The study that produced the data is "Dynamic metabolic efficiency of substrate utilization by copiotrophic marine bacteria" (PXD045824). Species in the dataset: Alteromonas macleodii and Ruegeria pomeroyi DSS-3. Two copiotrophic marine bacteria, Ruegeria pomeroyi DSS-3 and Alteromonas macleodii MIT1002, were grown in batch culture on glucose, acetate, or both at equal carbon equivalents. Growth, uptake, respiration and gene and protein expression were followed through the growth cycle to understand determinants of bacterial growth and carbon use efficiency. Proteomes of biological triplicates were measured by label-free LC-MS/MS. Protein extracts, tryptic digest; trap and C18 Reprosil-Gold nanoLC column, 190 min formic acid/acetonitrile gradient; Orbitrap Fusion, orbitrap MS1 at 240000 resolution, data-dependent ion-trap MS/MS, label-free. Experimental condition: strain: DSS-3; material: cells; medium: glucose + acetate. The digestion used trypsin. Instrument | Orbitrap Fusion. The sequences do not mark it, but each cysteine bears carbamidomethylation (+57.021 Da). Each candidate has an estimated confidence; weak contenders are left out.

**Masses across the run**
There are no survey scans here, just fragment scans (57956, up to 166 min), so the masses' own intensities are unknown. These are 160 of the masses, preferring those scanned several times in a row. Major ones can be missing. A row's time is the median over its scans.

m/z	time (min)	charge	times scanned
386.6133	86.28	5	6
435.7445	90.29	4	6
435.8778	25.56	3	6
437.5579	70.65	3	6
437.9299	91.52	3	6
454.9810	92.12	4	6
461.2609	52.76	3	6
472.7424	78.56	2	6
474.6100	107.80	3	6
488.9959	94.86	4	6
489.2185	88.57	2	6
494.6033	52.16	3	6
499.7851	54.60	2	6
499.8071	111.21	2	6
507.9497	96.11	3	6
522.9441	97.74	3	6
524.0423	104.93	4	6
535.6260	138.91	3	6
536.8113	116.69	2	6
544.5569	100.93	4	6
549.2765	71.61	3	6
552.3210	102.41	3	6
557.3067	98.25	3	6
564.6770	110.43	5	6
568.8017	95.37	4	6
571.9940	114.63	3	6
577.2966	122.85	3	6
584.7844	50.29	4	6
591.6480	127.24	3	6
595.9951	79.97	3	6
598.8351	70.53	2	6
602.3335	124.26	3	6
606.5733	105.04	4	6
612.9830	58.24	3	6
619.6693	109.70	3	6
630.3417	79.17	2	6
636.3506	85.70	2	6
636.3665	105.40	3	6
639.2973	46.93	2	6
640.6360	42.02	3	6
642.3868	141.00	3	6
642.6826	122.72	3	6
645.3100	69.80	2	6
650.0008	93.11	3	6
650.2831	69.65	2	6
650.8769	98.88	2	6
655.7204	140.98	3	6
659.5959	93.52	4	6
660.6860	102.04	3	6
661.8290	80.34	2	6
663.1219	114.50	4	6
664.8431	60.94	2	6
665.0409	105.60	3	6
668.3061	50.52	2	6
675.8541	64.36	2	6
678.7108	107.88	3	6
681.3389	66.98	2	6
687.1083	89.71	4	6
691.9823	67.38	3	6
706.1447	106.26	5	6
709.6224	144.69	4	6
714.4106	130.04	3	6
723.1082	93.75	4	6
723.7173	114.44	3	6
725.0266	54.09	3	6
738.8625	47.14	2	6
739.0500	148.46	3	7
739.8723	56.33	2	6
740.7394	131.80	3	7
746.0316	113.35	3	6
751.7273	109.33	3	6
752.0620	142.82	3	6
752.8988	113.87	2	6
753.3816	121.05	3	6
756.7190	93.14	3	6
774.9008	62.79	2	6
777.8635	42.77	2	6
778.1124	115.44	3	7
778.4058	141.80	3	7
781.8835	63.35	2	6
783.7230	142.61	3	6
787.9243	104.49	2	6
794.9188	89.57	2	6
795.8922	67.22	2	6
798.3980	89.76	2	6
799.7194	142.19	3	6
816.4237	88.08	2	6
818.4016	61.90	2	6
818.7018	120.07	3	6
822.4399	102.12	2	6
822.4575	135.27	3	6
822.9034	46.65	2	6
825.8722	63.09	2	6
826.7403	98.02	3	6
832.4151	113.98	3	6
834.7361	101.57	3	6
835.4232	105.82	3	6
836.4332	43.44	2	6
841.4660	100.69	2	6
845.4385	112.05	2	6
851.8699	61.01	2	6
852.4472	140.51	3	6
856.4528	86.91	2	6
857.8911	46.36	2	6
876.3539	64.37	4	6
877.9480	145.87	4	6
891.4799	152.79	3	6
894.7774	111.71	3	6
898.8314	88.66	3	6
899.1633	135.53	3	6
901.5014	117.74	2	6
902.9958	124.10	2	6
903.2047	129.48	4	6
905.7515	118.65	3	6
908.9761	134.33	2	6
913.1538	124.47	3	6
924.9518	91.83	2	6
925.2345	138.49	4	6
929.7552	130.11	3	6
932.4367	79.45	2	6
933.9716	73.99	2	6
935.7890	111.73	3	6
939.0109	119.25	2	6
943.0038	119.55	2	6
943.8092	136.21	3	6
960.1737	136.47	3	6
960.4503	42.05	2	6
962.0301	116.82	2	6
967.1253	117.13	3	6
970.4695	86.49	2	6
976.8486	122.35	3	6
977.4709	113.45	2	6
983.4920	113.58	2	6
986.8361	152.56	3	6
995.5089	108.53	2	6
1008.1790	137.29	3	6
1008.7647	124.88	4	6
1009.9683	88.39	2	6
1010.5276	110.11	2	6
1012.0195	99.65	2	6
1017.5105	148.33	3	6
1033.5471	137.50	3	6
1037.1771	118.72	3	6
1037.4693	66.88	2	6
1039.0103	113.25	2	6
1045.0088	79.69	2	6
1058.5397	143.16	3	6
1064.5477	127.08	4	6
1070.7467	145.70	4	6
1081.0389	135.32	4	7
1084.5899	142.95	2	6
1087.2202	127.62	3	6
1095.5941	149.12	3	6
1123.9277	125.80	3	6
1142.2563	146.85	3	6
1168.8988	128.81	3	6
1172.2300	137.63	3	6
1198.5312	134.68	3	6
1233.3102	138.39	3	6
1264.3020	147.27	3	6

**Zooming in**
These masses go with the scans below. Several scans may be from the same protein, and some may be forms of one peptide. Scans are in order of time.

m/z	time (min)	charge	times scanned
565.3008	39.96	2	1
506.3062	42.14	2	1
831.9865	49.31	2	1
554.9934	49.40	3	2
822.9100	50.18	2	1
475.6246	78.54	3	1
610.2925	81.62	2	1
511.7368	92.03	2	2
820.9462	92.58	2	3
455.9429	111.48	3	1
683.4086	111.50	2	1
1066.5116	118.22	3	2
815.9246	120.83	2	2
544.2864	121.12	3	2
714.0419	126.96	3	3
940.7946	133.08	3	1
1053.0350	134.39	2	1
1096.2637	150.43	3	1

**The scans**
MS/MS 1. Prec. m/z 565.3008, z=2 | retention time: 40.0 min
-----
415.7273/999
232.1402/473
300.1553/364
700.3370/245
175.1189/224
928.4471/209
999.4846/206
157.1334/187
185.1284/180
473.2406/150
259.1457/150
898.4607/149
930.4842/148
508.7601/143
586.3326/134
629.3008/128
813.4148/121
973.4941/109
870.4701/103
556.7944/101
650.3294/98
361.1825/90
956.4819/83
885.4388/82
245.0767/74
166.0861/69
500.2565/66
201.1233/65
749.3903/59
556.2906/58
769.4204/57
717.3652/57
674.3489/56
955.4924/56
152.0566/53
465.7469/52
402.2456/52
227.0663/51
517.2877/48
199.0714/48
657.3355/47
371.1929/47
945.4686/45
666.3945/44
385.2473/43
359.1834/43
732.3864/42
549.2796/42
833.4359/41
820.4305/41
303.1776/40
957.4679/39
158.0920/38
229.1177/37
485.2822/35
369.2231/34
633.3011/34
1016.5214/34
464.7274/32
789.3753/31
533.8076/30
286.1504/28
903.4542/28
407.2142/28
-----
Interpreted peaks: 175.1189 y1; 232.1402 y2; 361.1825 y3; 517.2877 y4; 717.3652 y6; 359.1834 y6 2+; 415.7273 y7 2+; 945.4686 y8; 473.2406 y8 2+; 508.7601 y9 2+; 185.1284 b2; 300.1553 b3; 769.4204 b7; 898.4607 b8; 955.4924 b9; 158.0920 y1-NH3; 500.2565 y4-NH3; 629.3008 y5-NH3; 700.3370 y6-NH3; 813.4148 y7-NH3; 407.2142 y7-NH3 2+; 928.4471 y8-NH3; 464.7274 y8-NH3 2+; 999.4846 y9-NH3; 157.1334 a2; 870.4701 a8; 556.2906 prec-H2O 2+; 201.1233 int DL-CO; 229.1177 int DL; 286.1504 int ER; 371.1929 int ADLA
Assignment: IADLAEREGR
ID confidence: 99%

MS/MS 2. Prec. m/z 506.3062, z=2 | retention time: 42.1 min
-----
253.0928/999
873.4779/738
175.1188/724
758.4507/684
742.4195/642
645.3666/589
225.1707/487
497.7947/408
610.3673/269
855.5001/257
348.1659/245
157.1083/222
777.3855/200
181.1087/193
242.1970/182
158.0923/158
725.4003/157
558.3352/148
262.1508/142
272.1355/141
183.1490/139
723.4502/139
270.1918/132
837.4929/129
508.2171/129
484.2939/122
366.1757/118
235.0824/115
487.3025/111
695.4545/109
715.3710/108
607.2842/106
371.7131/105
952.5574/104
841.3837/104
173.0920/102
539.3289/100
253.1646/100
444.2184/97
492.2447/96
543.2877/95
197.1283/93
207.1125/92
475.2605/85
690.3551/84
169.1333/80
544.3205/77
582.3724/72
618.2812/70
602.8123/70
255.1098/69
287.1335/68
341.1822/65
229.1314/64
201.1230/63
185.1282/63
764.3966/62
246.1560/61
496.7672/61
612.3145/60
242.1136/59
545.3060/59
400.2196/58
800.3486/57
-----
Interpreted peaks: 175.1188 y1; 544.3205 y5; 645.3666 y6; 742.4195 y7; 371.7131 y7 2+; 855.5001 y8; 270.1918 b2; 539.3289 b5; 610.3673 b6; 723.4502 b7; 837.4929 b8; 157.1083 y1-H2O; 158.0923 y1-NH3; 272.1355 y2-NH3; 725.4003 y7-NH3; 253.1646 b2-NH3; 242.1970 a2; 582.3724 a6; 695.4545 a7; 497.7947 prec-NH3 2+; 341.1822 int PTAA
Assignment: RIPTAALNR
ID confidence: 99%
Looks chimeric with: HDISAGALAR/2 at m/z 505.77, with 246.1560 y2; 253.0928 b2; 366.1757 b3; 558.3352 y6; 758.4507 y8; 873.4779 y9

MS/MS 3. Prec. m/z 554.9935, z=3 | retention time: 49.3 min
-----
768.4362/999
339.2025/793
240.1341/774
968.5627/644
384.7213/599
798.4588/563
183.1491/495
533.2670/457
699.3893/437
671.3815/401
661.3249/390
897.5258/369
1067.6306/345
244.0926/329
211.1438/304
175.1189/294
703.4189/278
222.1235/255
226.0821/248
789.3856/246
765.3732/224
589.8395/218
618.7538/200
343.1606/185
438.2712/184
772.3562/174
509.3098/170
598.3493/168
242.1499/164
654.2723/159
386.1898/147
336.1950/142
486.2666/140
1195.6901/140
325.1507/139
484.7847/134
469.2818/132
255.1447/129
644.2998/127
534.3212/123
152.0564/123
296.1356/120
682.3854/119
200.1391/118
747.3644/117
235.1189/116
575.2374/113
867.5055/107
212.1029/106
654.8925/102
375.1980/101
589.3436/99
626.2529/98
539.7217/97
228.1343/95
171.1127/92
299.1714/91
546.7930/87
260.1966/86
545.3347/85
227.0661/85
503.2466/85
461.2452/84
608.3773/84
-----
Interpreted peaks: 486.2666 y5; 699.3893 y7; 798.4588 y8; 897.5258 y9; 968.5627 y10; 484.7847 y10 2+; 1067.6306 y11; 534.3212 y11 2+; 1195.6901 y12; 598.3493 y12 2+; 654.8925 y13 2+; 703.4189 y14 2+; 469.2818 y14 3+; 589.8395 y12-NH3 2+; 240.1341 b2-H2O; 339.2025 b6-H2O 2+; 299.1714 int QVA; 438.2712 int PLQV; 509.3098 int PLQVA; 608.3773 int PLQVAV
Assignment: EKPLQVAVVGRPNAGK
ID confidence: 99%

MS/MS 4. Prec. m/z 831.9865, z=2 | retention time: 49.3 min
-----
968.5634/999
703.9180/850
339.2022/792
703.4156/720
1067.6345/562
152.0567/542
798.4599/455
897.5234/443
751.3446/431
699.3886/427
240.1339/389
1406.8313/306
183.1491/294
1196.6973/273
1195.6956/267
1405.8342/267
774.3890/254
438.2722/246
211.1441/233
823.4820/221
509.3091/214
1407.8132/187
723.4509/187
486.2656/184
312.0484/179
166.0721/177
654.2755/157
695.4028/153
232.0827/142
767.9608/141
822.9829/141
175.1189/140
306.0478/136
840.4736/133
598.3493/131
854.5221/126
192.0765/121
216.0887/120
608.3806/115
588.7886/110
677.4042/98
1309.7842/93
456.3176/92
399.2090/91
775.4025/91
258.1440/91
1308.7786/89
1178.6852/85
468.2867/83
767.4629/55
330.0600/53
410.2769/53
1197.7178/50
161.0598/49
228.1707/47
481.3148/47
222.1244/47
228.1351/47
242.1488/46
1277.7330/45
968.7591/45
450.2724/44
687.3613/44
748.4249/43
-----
Same neutral mass as scan 3, in a different charge state and at about the same time. Recurring here: that scan's y7, y8, y9, y10, y11, y12, y12 2+ and y14 2+.
Interpreted peaks: 486.2656 y5; 699.3886 y7; 798.4599 y8; 897.5234 y9; 968.5634 y10; 1067.6345 y11; 1195.6956 y12; 598.3493 y12 2+; 1308.7786 y13; 1405.8342 y14; 703.4156 y14 2+; 767.4629 y15 2+; 258.1440 b2; 468.2867 b4; 695.4028 b6; 240.1339 b2-H2O; 450.2724 b4-H2O; 677.4042 b6-H2O; 748.4249 b7-H2O; 822.9829 prec-H2O 2+; 823.4820 prec-NH3 2+; 183.1491 int PL-CO; 211.1441 int PL; 228.1351 int QV; 242.1488 int LQ; 339.2022 int PLQ; 438.2722 int PLQV; 509.3091 int PLQVA; 608.3806 int PLQVAV; 703.9180 y14 2+ iso1; 1196.6973 y12 iso1; 1309.7842 y13 iso1; 1406.8313 y14 iso1
Assignment: EKPLQVAVVGRPNAGK
ID confidence: 99%

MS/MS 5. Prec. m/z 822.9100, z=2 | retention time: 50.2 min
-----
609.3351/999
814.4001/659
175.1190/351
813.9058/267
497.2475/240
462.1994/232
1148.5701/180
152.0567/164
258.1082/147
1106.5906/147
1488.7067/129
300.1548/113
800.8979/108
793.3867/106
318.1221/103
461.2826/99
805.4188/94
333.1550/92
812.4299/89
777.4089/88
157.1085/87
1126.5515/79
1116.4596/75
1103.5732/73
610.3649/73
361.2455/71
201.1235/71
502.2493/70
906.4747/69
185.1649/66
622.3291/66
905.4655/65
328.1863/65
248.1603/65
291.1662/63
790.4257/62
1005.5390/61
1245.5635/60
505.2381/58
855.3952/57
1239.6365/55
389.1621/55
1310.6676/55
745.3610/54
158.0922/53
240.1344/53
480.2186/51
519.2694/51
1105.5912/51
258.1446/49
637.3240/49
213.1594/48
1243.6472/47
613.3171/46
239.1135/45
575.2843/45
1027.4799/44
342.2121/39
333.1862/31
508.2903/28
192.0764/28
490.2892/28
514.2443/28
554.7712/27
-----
Interpreted peaks: 175.1190 y1; 519.2694 y4; 790.4257 y7; 1148.5701 y10; 1488.7067 y13; 497.2475 b4; 855.3952 b7; 1027.4799 b9; 514.2443 b9 2+; 1126.5515 b10; 1239.6365 b11; 1310.6676 b12; 157.1085 y1-H2O; 158.0922 y1-NH3; 318.1221 y2-NH3; 389.1621 y3-NH3; 502.2493 y4-NH3; 480.2186 b4-NH3; 505.2381 b9-H2O 2+; 554.7712 b10-H2O 2+; 813.9058 prec-H2O 2+; 814.4001 prec-NH3 2+
Assignment: RPQDTQEATVLACR
ID confidence: 99%

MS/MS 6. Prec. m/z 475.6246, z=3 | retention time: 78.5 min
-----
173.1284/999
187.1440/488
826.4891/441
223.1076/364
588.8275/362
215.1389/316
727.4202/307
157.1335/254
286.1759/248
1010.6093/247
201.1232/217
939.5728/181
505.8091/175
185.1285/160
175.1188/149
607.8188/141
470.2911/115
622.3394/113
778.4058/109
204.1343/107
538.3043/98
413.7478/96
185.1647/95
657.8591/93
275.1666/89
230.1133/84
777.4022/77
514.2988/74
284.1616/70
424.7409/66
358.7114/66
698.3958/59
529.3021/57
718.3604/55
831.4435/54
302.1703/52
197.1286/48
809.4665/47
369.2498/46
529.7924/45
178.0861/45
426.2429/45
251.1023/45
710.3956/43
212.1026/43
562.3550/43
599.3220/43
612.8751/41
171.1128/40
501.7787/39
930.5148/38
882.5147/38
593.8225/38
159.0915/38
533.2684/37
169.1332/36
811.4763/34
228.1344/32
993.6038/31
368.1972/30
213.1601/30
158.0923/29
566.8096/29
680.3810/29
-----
Interpreted peaks: 204.1343 y2; 514.2988 y5; 727.4202 y7; 826.4891 y8; 413.7478 y8 2+; 939.5728 y9; 470.2911 y9 2+; 1010.6093 y10; 505.8091 y10 2+; 562.3550 y11 2+; 612.8751 y12 2+; 201.1232 b2; 302.1703 b3; 286.1759 y3-NH3; 710.3956 y7-NH3; 809.4665 y8-NH3; 284.1616 b3-H2O; 173.1284 a2; 157.1335 int LA-CO; 185.1285 int LA; 185.1647 int IV-CO; 187.1440 int LT-CO; 197.1286 int LT-H2O; 212.1026 int PN; 213.1601 int IV; 215.1389 int LT
Assignment: SLTLAIVGRPNVGK
ID confidence: 99%

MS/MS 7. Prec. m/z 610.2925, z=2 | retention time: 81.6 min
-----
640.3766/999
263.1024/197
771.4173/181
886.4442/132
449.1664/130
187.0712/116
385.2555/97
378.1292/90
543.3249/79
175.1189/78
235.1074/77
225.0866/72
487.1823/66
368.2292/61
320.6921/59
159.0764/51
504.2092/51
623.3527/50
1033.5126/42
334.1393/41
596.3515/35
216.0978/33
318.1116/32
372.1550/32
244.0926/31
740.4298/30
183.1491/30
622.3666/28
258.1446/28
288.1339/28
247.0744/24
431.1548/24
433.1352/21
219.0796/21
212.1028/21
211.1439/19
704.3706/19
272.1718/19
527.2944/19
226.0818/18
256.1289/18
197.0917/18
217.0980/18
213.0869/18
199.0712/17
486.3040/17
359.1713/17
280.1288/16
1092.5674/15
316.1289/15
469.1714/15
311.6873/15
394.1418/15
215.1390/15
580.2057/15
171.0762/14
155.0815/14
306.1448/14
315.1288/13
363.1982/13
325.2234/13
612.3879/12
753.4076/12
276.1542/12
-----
Interpreted peaks: 175.1189 y1; 385.2555 y3; 486.3040 y4; 543.3249 y5; 640.3766 y6; 320.6921 y6 2+; 771.4173 y7; 886.4442 y8; 1033.5126 y9; 187.0712 b2; 334.1393 b3; 449.1664 b4; 580.2057 b5; 368.2292 y3-NH3; 622.3666 y6-H2O; 623.3527 y6-NH3; 311.6873 y6-H2O 2+; 753.4076 y7-H2O; 316.1289 b3-H2O; 431.1548 b4-H2O; 159.0764 a2; 306.1448 a3; 155.0815 int PG; 183.1491 int PI-CO; 211.1439 int PI; 219.0796 int DM-CO; 235.1074 int DF-CO; 247.0744 int DM; 256.1289 int PGT; 263.1024 int DF; 378.1292 int DFD; 394.1418 int FDM
Assignment: ADFDMPGTPIR
ID confidence: 99%

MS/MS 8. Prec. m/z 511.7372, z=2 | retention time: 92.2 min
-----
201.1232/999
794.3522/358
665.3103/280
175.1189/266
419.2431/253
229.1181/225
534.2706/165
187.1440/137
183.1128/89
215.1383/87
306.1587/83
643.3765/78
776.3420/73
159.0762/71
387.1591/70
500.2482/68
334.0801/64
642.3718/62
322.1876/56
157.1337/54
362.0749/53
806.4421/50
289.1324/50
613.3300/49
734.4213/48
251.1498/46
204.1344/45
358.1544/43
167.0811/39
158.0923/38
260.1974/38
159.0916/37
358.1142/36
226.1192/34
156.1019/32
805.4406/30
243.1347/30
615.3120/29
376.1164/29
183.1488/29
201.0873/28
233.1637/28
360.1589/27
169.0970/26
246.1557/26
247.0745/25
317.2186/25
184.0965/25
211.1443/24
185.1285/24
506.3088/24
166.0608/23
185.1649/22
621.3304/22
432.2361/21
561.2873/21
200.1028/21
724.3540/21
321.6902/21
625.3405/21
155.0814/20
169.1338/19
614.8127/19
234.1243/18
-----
Interpreted peaks: 175.1189 y1; 306.1587 y2; 419.2431 y3; 534.2706 y4; 665.3103 y5; 794.3522 y6; 229.1181 b2; 158.0923 y1-NH3; 289.1324 y2-NH3; 776.3420 y6-H2O; 201.1232 a2; 215.1383 int LE-CO; 243.1347 int LE; 247.0745 int MD; 360.1589 int MDL; 376.1164 int EMD
Assignment: DLEMDLMR
ID confidence: 99%

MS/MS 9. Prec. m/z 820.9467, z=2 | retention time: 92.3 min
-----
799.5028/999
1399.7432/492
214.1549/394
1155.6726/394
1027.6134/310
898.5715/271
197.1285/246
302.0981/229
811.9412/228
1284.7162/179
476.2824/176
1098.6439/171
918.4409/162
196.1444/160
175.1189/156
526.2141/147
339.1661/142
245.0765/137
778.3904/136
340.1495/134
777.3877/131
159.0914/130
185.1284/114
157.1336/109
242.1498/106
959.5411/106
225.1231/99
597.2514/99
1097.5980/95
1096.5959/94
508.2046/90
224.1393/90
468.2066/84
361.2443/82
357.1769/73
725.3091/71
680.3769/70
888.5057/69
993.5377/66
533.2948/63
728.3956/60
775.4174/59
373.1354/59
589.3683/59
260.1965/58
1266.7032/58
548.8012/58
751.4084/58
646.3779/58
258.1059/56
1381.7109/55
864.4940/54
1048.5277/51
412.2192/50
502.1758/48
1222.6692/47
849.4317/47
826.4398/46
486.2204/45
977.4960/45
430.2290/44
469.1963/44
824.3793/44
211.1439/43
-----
Interpreted peaks: 175.1189 y1; 476.2824 y4; 589.3683 y5; 799.5028 y7; 898.5715 y8; 1027.6134 y9; 1098.6439 y10; 1155.6726 y11; 1284.7162 y12; 1399.7432 y13; 242.1498 b2; 357.1769 b3; 486.2204 b4; 1266.7032 y12-H2O; 224.1393 b2-H2O; 225.1231 b2-NH3; 339.1661 b3-H2O; 340.1495 b3-NH3; 468.2066 b4-H2O; 469.1963 b4-NH3; 526.2141 b5-NH3; 597.2514 b6-NH3; 725.3091 b7-H2O; 824.3793 b8-H2O; 214.1549 a2; 811.9412 prec-H2O 2+; 197.1285 int VP; 211.1439 int PL; 245.0765 int DE; 258.1059 int EGA; 302.0981 int DEG; 373.1354 int DEGA
Assignment: QIDEGAEVPLITTVR
ID confidence: 99%

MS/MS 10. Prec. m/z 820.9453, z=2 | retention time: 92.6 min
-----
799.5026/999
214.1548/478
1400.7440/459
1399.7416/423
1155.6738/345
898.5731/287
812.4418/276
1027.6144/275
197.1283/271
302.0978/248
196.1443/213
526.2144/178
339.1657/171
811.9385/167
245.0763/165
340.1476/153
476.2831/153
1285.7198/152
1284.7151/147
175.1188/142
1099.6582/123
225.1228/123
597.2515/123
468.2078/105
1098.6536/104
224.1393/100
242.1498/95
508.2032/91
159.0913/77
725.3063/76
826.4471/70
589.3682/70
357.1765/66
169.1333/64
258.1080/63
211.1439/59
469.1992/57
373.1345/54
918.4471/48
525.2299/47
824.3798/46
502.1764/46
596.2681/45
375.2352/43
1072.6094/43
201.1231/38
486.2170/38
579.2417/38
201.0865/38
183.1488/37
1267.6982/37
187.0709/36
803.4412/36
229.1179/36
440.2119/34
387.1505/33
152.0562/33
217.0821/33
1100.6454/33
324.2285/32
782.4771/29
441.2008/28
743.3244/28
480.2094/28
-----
Same precursor as scan 9 and at about the same time. Recurring here: scan 9's y5, y7, y8, y9, y10, y11, y12 and y13.
Interpreted peaks: 175.1188 y1; 375.2352 y3; 476.2831 y4; 589.3682 y5; 799.5026 y7; 898.5731 y8; 1027.6144 y9; 1098.6536 y10; 1155.6738 y11; 1284.7151 y12; 1399.7416 y13; 242.1498 b2; 357.1765 b3; 486.2170 b4; 743.3244 b7; 782.4771 y7-NH3; 1267.6982 y12-NH3; 224.1393 b2-H2O; 225.1228 b2-NH3; 339.1657 b3-H2O; 340.1476 b3-NH3; 468.2078 b4-H2O; 525.2299 b5-H2O; 526.2144 b5-NH3; 596.2681 b6-H2O; 597.2515 b6-NH3; 725.3063 b7-H2O; 824.3798 b8-H2O; 214.1548 a2; 811.9385 prec-H2O 2+; 169.1333 int VP-CO; 183.1488 int PL-CO; 187.0709 int EG; 197.1283 int VP; 201.0865 int AE; 201.1231 int TV; 211.1439 int PL; 217.0821 int DE-CO; 229.1179 int ID; 245.0763 int DE; 258.1080 int EGA; 302.0978 int DEG; 324.2285 int PLI; 373.1345 int DEGA; 387.1505 int EGAE; 812.4418 prec-H2O 2+ iso1; 1099.6582 y10 iso1; 1285.7198 y12 iso1; 1400.7440 y13 iso1
Assignment: QIDEGAEVPLITTVR
ID confidence: 99%

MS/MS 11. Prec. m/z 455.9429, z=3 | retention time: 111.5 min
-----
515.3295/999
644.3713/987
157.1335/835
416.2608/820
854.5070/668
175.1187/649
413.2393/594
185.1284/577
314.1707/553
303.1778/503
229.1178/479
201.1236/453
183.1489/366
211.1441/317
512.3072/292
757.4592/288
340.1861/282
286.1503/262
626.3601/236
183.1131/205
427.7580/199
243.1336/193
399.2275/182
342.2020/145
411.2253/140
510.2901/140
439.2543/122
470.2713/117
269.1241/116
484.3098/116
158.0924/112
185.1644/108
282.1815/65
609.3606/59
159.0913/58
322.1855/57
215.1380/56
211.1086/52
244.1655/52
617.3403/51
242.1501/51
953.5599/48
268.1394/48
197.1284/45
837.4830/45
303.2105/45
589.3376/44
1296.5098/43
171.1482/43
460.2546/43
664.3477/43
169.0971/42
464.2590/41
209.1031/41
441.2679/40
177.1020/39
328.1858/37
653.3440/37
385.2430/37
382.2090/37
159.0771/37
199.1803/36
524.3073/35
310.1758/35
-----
Interpreted peaks: 175.1187 y1; 303.1778 y2; 416.2608 y3; 515.3295 y4; 644.3713 y5; 757.4592 y6; 854.5070 y7; 427.7580 y7 2+; 185.1284 b2; 314.1707 b3; 413.2393 b4; 512.3072 b5; 609.3606 b6; 158.0924 y1-NH3; 286.1503 y2-NH3; 626.3601 y5-H2O; 837.4830 y7-NH3; 157.1335 a2; 385.2430 a4; 484.3098 a5; 183.1489 int PL-CO; 197.1284 int VP; 201.1236 int EV-CO; 211.1086 int EV-H2O; 211.1441 int PL; 215.1380 int LE-CO; 229.1178 int EV; 242.1501 int LQ; 243.1336 int LE; 310.1758 int EVV-H2O; 328.1858 int EVV; 340.1861 int PLE; 342.2020 int LEV; 439.2543 int VPLE; 441.2679 int LEVV
Assignment: ALEVVPLEVLQR
ID confidence: 99%

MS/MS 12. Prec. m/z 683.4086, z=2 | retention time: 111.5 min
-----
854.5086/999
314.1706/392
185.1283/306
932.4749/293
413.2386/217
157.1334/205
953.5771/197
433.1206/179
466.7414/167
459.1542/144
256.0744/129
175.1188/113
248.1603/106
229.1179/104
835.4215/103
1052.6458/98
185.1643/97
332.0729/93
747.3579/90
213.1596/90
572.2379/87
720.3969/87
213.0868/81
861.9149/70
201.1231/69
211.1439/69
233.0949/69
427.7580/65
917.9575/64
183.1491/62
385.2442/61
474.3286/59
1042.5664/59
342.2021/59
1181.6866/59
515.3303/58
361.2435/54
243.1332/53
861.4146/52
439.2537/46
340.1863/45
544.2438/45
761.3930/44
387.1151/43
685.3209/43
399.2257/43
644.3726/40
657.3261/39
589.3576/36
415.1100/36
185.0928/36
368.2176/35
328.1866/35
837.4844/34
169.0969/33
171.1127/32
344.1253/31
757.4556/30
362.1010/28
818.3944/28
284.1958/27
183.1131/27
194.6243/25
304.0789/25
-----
The same neutral mass as scan 11, in a different charge state and at about the same time. The peaks in common include scan 11's b3, b4, y1, y4, y5, y6, y7 and y7 2+.
Interpreted peaks: 175.1188 y1; 515.3303 y4; 644.3726 y5; 757.4556 y6; 854.5086 y7; 427.7580 y7 2+; 953.5771 y8; 1052.6458 y9; 1181.6866 y10; 185.1283 b2; 314.1706 b3; 413.2386 b4; 837.4844 y7-NH3; 157.1334 a2; 385.2442 a4; 183.1491 int PL-CO; 185.1643 int VL-CO; 201.1231 int EV-CO; 211.1439 int PL; 213.1596 int VL; 229.1179 int EV; 243.1332 int LE; 328.1866 int EVV; 340.1863 int PLE; 342.2021 int LEV; 439.2537 int VPLE
Assignment: ALEVVPLEVLQR
ID confidence: 99%

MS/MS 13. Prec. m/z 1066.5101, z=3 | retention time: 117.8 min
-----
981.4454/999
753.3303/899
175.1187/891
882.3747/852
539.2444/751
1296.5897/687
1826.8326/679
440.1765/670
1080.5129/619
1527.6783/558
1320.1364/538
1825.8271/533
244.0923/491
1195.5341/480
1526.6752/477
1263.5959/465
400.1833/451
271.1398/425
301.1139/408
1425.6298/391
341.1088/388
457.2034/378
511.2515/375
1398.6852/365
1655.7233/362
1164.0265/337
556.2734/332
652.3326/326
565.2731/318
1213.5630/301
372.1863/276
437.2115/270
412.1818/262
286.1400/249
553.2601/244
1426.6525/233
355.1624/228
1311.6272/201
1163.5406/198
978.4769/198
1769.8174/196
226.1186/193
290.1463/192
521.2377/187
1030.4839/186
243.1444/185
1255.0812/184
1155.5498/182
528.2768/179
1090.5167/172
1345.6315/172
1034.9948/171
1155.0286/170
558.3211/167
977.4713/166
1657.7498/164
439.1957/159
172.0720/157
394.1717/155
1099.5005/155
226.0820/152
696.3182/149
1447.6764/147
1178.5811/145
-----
Interpreted peaks: none made
Assignment: none found
Seems to contain ions of: VGNEGVITVEENKGLETETDVVEGMQFDR/3 at m/z 1065.51, with 175.1187 y1; 271.1398 b3; 290.1463 y2; 400.1833 b4; 437.2115 y3; 457.2034 b5; 556.2734 b6; 565.2731 y4; 696.3182 y5; 753.3303 y6; 882.3747 y7; 981.4454 y8; 1080.5129 y9; 1195.5341 y10; 1296.5897 y11; 1425.6298 y12; 1526.6752 y13; 1655.7233 y14; 1825.8271 y16

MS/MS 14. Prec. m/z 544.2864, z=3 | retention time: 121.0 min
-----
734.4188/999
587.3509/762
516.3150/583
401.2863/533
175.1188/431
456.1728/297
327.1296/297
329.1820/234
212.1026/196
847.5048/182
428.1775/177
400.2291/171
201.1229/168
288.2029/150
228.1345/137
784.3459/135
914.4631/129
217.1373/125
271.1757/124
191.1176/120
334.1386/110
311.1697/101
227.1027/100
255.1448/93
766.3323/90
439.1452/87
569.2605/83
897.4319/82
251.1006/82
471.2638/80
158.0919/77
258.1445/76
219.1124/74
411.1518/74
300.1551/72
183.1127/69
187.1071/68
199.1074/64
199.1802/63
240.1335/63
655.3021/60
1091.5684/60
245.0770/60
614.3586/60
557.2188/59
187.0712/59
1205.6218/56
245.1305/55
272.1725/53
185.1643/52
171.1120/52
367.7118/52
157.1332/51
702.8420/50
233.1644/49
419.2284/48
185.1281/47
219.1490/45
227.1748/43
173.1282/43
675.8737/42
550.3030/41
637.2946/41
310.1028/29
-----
Interpreted peaks: 175.1188 y1; 288.2029 y2; 401.2863 y3; 516.3150 y4; 587.3509 y5; 734.4188 y6; 367.7118 y6 2+; 847.5048 y7; 1091.5684 y9; 1205.6218 y10; 228.1345 b3; 329.1820 b4; 655.3021 b7; 784.3459 b8; 897.4319 b9; 158.0919 y1-NH3; 271.1757 y2-NH3; 311.1697 b4-H2O; 637.2946 b7-H2O; 766.3323 b8-H2O; 171.1120 int TP-CO; 173.1282 int VT-CO; 183.1127 int VT-H2O; 187.0712 int AD; 191.1176 int FA-CO; 199.1074 int TP; 199.1802 int IL-CO; 201.1229 int VT; 212.1026 int PN; 219.1124 int FA; 227.1748 int IL; 240.1335 int GVT-H2O; 245.0770 int DE; 258.1445 int GVT; 300.1551 int ADI; 327.1296 int PND; 334.1386 int FAD; 428.1775 int TPND; 456.1728 int PNDE; 569.2605 int PNDEI
Assignment: AGVTPNDEIFADILR
ID confidence: 99%

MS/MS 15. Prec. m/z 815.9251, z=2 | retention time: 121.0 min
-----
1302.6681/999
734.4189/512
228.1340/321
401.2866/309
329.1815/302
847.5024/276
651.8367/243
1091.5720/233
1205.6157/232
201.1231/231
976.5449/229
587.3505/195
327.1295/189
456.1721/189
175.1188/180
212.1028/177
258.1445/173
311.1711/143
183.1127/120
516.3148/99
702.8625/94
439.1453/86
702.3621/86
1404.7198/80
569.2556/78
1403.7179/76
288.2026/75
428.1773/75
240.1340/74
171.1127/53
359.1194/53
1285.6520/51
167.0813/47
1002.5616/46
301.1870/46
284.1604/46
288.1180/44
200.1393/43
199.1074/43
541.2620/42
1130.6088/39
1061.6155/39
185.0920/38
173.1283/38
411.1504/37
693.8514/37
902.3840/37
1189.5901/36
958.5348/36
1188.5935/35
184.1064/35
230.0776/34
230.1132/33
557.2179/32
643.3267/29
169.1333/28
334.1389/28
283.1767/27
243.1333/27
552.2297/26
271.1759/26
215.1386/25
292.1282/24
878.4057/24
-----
The same neutral mass as scan 14, at another charge and at about the same time. Recurring here: scan 14's y2, y3, y4, y5, y6, y7, y9 and y10.
Interpreted peaks: 175.1188 y1; 288.2026 y2; 401.2866 y3; 516.3148 y4; 587.3505 y5; 734.4189 y6; 847.5024 y7; 976.5449 y8; 1091.5720 y9; 1205.6157 y10; 1302.6681 y11; 651.8367 y11 2+; 1403.7179 y12; 702.3621 y12 2+; 228.1340 b3; 329.1815 b4; 271.1759 y2-NH3; 958.5348 y8-H2O; 1188.5935 y10-NH3; 1285.6520 y11-NH3; 643.3267 y11-NH3 2+; 693.8514 y12-NH3 2+; 311.1711 b4-H2O; 200.1393 a3; 301.1870 a4; 171.1127 int TP-CO; 173.1283 int VT-CO; 183.1127 int VT-H2O; 184.1064 int PN-CO; 199.1074 int TP; 201.1231 int VT; 212.1028 int PN; 215.1386 int EI-CO; 230.0776 int ND; 240.1340 int GVT-H2O; 243.1333 int EI; 258.1445 int GVT; 327.1295 int PND; 334.1389 int FAD; 359.1194 int NDE; 428.1773 int TPND; 456.1721 int PNDE; 569.2556 int PNDEI; 702.8625 y12 2+ iso1; 1189.5901 y10-NH3 iso1; 1404.7198 y12 iso1
Assignment: AGVTPNDEIFADILR
ID confidence: 99%

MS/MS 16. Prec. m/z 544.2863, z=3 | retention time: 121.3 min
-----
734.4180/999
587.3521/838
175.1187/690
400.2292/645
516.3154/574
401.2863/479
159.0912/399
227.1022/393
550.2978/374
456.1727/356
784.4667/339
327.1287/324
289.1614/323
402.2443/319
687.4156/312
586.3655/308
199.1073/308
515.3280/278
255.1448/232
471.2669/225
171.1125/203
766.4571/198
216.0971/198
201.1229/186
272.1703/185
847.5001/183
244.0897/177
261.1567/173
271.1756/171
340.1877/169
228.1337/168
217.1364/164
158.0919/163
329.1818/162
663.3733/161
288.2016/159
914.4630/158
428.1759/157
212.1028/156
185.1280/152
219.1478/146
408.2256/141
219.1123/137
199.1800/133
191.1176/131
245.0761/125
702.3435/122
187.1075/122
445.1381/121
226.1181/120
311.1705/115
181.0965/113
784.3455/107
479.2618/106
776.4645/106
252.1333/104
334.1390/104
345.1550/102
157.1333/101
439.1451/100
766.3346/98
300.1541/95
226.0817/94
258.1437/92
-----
The same precursor as scan 14 and at about the same time. The peaks in common include that scan's b8, y1, y2, y3, y4, y5, y6 and y7.
Interpreted peaks: 175.1187 y1; 288.2016 y2; 401.2863 y3; 516.3154 y4; 587.3521 y5; 734.4180 y6; 847.5001 y7; 228.1337 b3; 329.1818 b4; 784.3455 b8; 158.0919 y1-NH3; 271.1756 y2-NH3; 311.1705 b4-H2O; 408.2256 b5-H2O; 766.3346 b8-H2O; 258.1437 int GVT; 300.1541 int ADI; 327.1287 int PND; 334.1390 int FAD; 428.1759 int TPND; 456.1727 int PNDE
Assignment: AGVTPNDEIFADILR
ID confidence: 99%
Looks chimeric with: NEWTGWAPTALLGGR/3 at m/z 543.61, with 289.1614 y3; 402.2443 y4; 515.3280 y5; 586.3655 y6; 687.4156 y7; 784.4667 y8

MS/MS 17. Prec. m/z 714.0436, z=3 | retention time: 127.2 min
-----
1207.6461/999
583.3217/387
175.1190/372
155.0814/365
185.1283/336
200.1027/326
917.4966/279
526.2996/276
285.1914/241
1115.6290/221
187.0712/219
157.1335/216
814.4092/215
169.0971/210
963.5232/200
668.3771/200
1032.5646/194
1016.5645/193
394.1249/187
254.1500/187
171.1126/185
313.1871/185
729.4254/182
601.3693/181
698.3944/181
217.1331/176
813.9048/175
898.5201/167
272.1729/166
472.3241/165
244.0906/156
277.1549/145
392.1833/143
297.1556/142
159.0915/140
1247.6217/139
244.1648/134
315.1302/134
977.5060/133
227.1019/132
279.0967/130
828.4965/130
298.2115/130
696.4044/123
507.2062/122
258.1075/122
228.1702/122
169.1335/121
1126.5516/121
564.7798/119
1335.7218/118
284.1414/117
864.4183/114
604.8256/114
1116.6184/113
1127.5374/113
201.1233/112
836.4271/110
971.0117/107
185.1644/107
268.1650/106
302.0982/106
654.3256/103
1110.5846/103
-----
Interpreted peaks: 175.1190 y1; 472.3241 y4; 601.3693 y5; 729.4254 y6; 963.5232 y8; 1110.5846 y9; 1207.6461 y10; 668.3771 y11 2+; 971.0117 y16 2+; 200.1027 b3; 315.1302 b4; 244.0906 int GAD; 298.2115 int LLA; 302.0982 int ADD; 392.1833 int DYL; 394.1249 int DDY; 507.2062 int DDYL
Assignment: AGADDYLVKPFSFQELLAR
ID confidence: 99%

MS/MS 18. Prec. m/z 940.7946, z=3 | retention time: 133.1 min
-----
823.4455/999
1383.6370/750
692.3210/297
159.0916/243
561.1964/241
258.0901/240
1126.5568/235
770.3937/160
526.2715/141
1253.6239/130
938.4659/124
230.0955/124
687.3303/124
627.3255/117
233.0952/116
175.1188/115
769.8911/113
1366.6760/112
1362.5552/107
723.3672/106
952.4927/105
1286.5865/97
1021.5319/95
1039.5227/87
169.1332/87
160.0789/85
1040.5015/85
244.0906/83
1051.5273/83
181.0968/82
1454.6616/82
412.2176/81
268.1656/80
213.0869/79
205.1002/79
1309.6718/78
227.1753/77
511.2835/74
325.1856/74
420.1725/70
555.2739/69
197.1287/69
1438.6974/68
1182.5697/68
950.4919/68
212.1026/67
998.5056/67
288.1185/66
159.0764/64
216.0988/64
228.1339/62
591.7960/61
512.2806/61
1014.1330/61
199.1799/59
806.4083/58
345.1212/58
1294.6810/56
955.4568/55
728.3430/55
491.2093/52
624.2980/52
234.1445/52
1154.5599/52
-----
Interpreted peaks: 175.1188 y1; 526.2715 y4; 627.3255 y5; 823.4455 y7; 938.4659 y8; 1039.5227 y9; 1126.5568 y10; 1286.5865 y11; 1383.6370 y12; 692.3210 y12 2+; 1454.6616 y13; 233.0952 b2; 955.4568 b9; 1182.5697 b12; 1253.6239 b13; 806.4083 y7-NH3; 555.2739 y10-NH3 2+; 1051.5273 b10-NH3; 205.1002 a2; 159.0764 int TG; 169.1332 int PV-CO; 197.1287 int PV; 213.0869 int PD; 228.1339 int LN; 230.0955 int PC-CO; 258.0901 int PC; 345.1212 int PCS; 412.2176 int PSLN; 511.2835 int PSLNV; 561.1964 int PCSTD; 624.2980 int PDPSLN
Assignment: MTPDPSLNVLGGALAPCSTDPVTGFFR
ID confidence: 99%

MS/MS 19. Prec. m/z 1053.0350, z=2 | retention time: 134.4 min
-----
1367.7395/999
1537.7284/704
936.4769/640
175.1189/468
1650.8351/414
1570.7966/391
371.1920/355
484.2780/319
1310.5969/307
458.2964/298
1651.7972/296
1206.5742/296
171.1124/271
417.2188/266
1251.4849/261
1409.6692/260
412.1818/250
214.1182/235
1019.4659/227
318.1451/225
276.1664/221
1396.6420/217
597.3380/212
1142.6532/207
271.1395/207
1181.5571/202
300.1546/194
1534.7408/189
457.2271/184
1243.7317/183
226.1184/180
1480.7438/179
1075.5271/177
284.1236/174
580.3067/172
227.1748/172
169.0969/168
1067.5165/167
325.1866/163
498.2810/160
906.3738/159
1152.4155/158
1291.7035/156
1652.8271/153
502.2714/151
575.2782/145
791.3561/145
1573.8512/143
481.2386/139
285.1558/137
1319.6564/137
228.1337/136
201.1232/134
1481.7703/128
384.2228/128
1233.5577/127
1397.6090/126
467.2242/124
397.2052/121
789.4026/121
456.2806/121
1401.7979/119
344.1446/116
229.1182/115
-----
Interpreted peaks: none made
Assignment: unidentified
Seems to contain ions of: ILDDISQLMTNAMGVAQGAR/2 at m/z 1052.53, with 175.1189 y1; 227.1748 b2; 457.2271 b4; 502.2714 y5; 789.4026 y8; 1075.5271 y11; 1206.5742 y12; 1319.6564 y13; 1534.7408 y15

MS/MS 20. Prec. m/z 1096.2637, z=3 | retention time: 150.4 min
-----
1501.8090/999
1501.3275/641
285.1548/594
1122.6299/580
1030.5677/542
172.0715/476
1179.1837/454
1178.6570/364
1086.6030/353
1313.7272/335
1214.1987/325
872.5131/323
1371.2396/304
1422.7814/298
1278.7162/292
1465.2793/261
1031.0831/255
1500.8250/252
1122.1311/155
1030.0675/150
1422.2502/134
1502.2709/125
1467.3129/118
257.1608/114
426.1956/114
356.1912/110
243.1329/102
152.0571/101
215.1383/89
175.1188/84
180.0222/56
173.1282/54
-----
Interpreted peaks: none made
Assignment: unassigned

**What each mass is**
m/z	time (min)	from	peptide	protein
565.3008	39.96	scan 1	IADLAEREGR	der
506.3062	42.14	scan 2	RIPTAALNR	der
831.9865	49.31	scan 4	EKPLQVAVVGRPNAGK	der
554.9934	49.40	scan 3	EKPLQVAVVGRPNAGK	der
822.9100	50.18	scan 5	RPQDTQEATVLACR	DNA-binding response regulator (Q5LSZ0)
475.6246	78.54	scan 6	SLTLAIVGRPNVGK	der
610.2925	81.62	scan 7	ADFDMPGTPIR	der
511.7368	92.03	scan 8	DLEMDLMR	DNA-binding response regulator (Q5LSZ0)
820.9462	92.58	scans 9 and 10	QIDEGAEVPLITTVR	DNA-binding response regulator (Q5LSZ0)
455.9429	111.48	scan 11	ALEVVPLEVLQR	DUF2237 domain-containing protein (Q5LV93)
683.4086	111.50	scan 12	ALEVVPLEVLQR	DUF2237 domain-containing protein (Q5LV93)
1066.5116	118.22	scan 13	no label	-
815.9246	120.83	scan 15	AGVTPNDEIFADILR	der
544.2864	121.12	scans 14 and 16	AGVTPNDEIFADILR	der
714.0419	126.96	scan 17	AGADDYLVKPFSFQELLAR	DNA-binding response regulator (Q5LSZ0)
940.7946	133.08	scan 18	MTPDPSLNVLGGALAPCSTDPVTGFFR	DUF2237 domain-containing protein (Q5LV93)
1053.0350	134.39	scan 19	no label	-
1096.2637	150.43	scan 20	no label	-

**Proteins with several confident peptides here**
- Scans 1, 2, 3, 4, 6, 7, 14, 15 and 16: 6 peptides of GTPase Der (der, Q5LR04). These scans cover residues 2-15, 94-108, 200-215, 305-314, 380-388 and 446-456 of its 487 residues.
- Scans 5, 8, 9, 10 and 17: 4 peptides of DNA-binding response regulator (SPO1624, Q5LSZ0). These scans cover residues 95-113, 120-141 and 203-217 of its 226 residues.
- Scans 11, 12 and 18: 2 peptides of DUF2237 domain-containing protein (SPO0809, Q5LV93). These scans cover residues 1-27 and 108-119 of its 125 residues.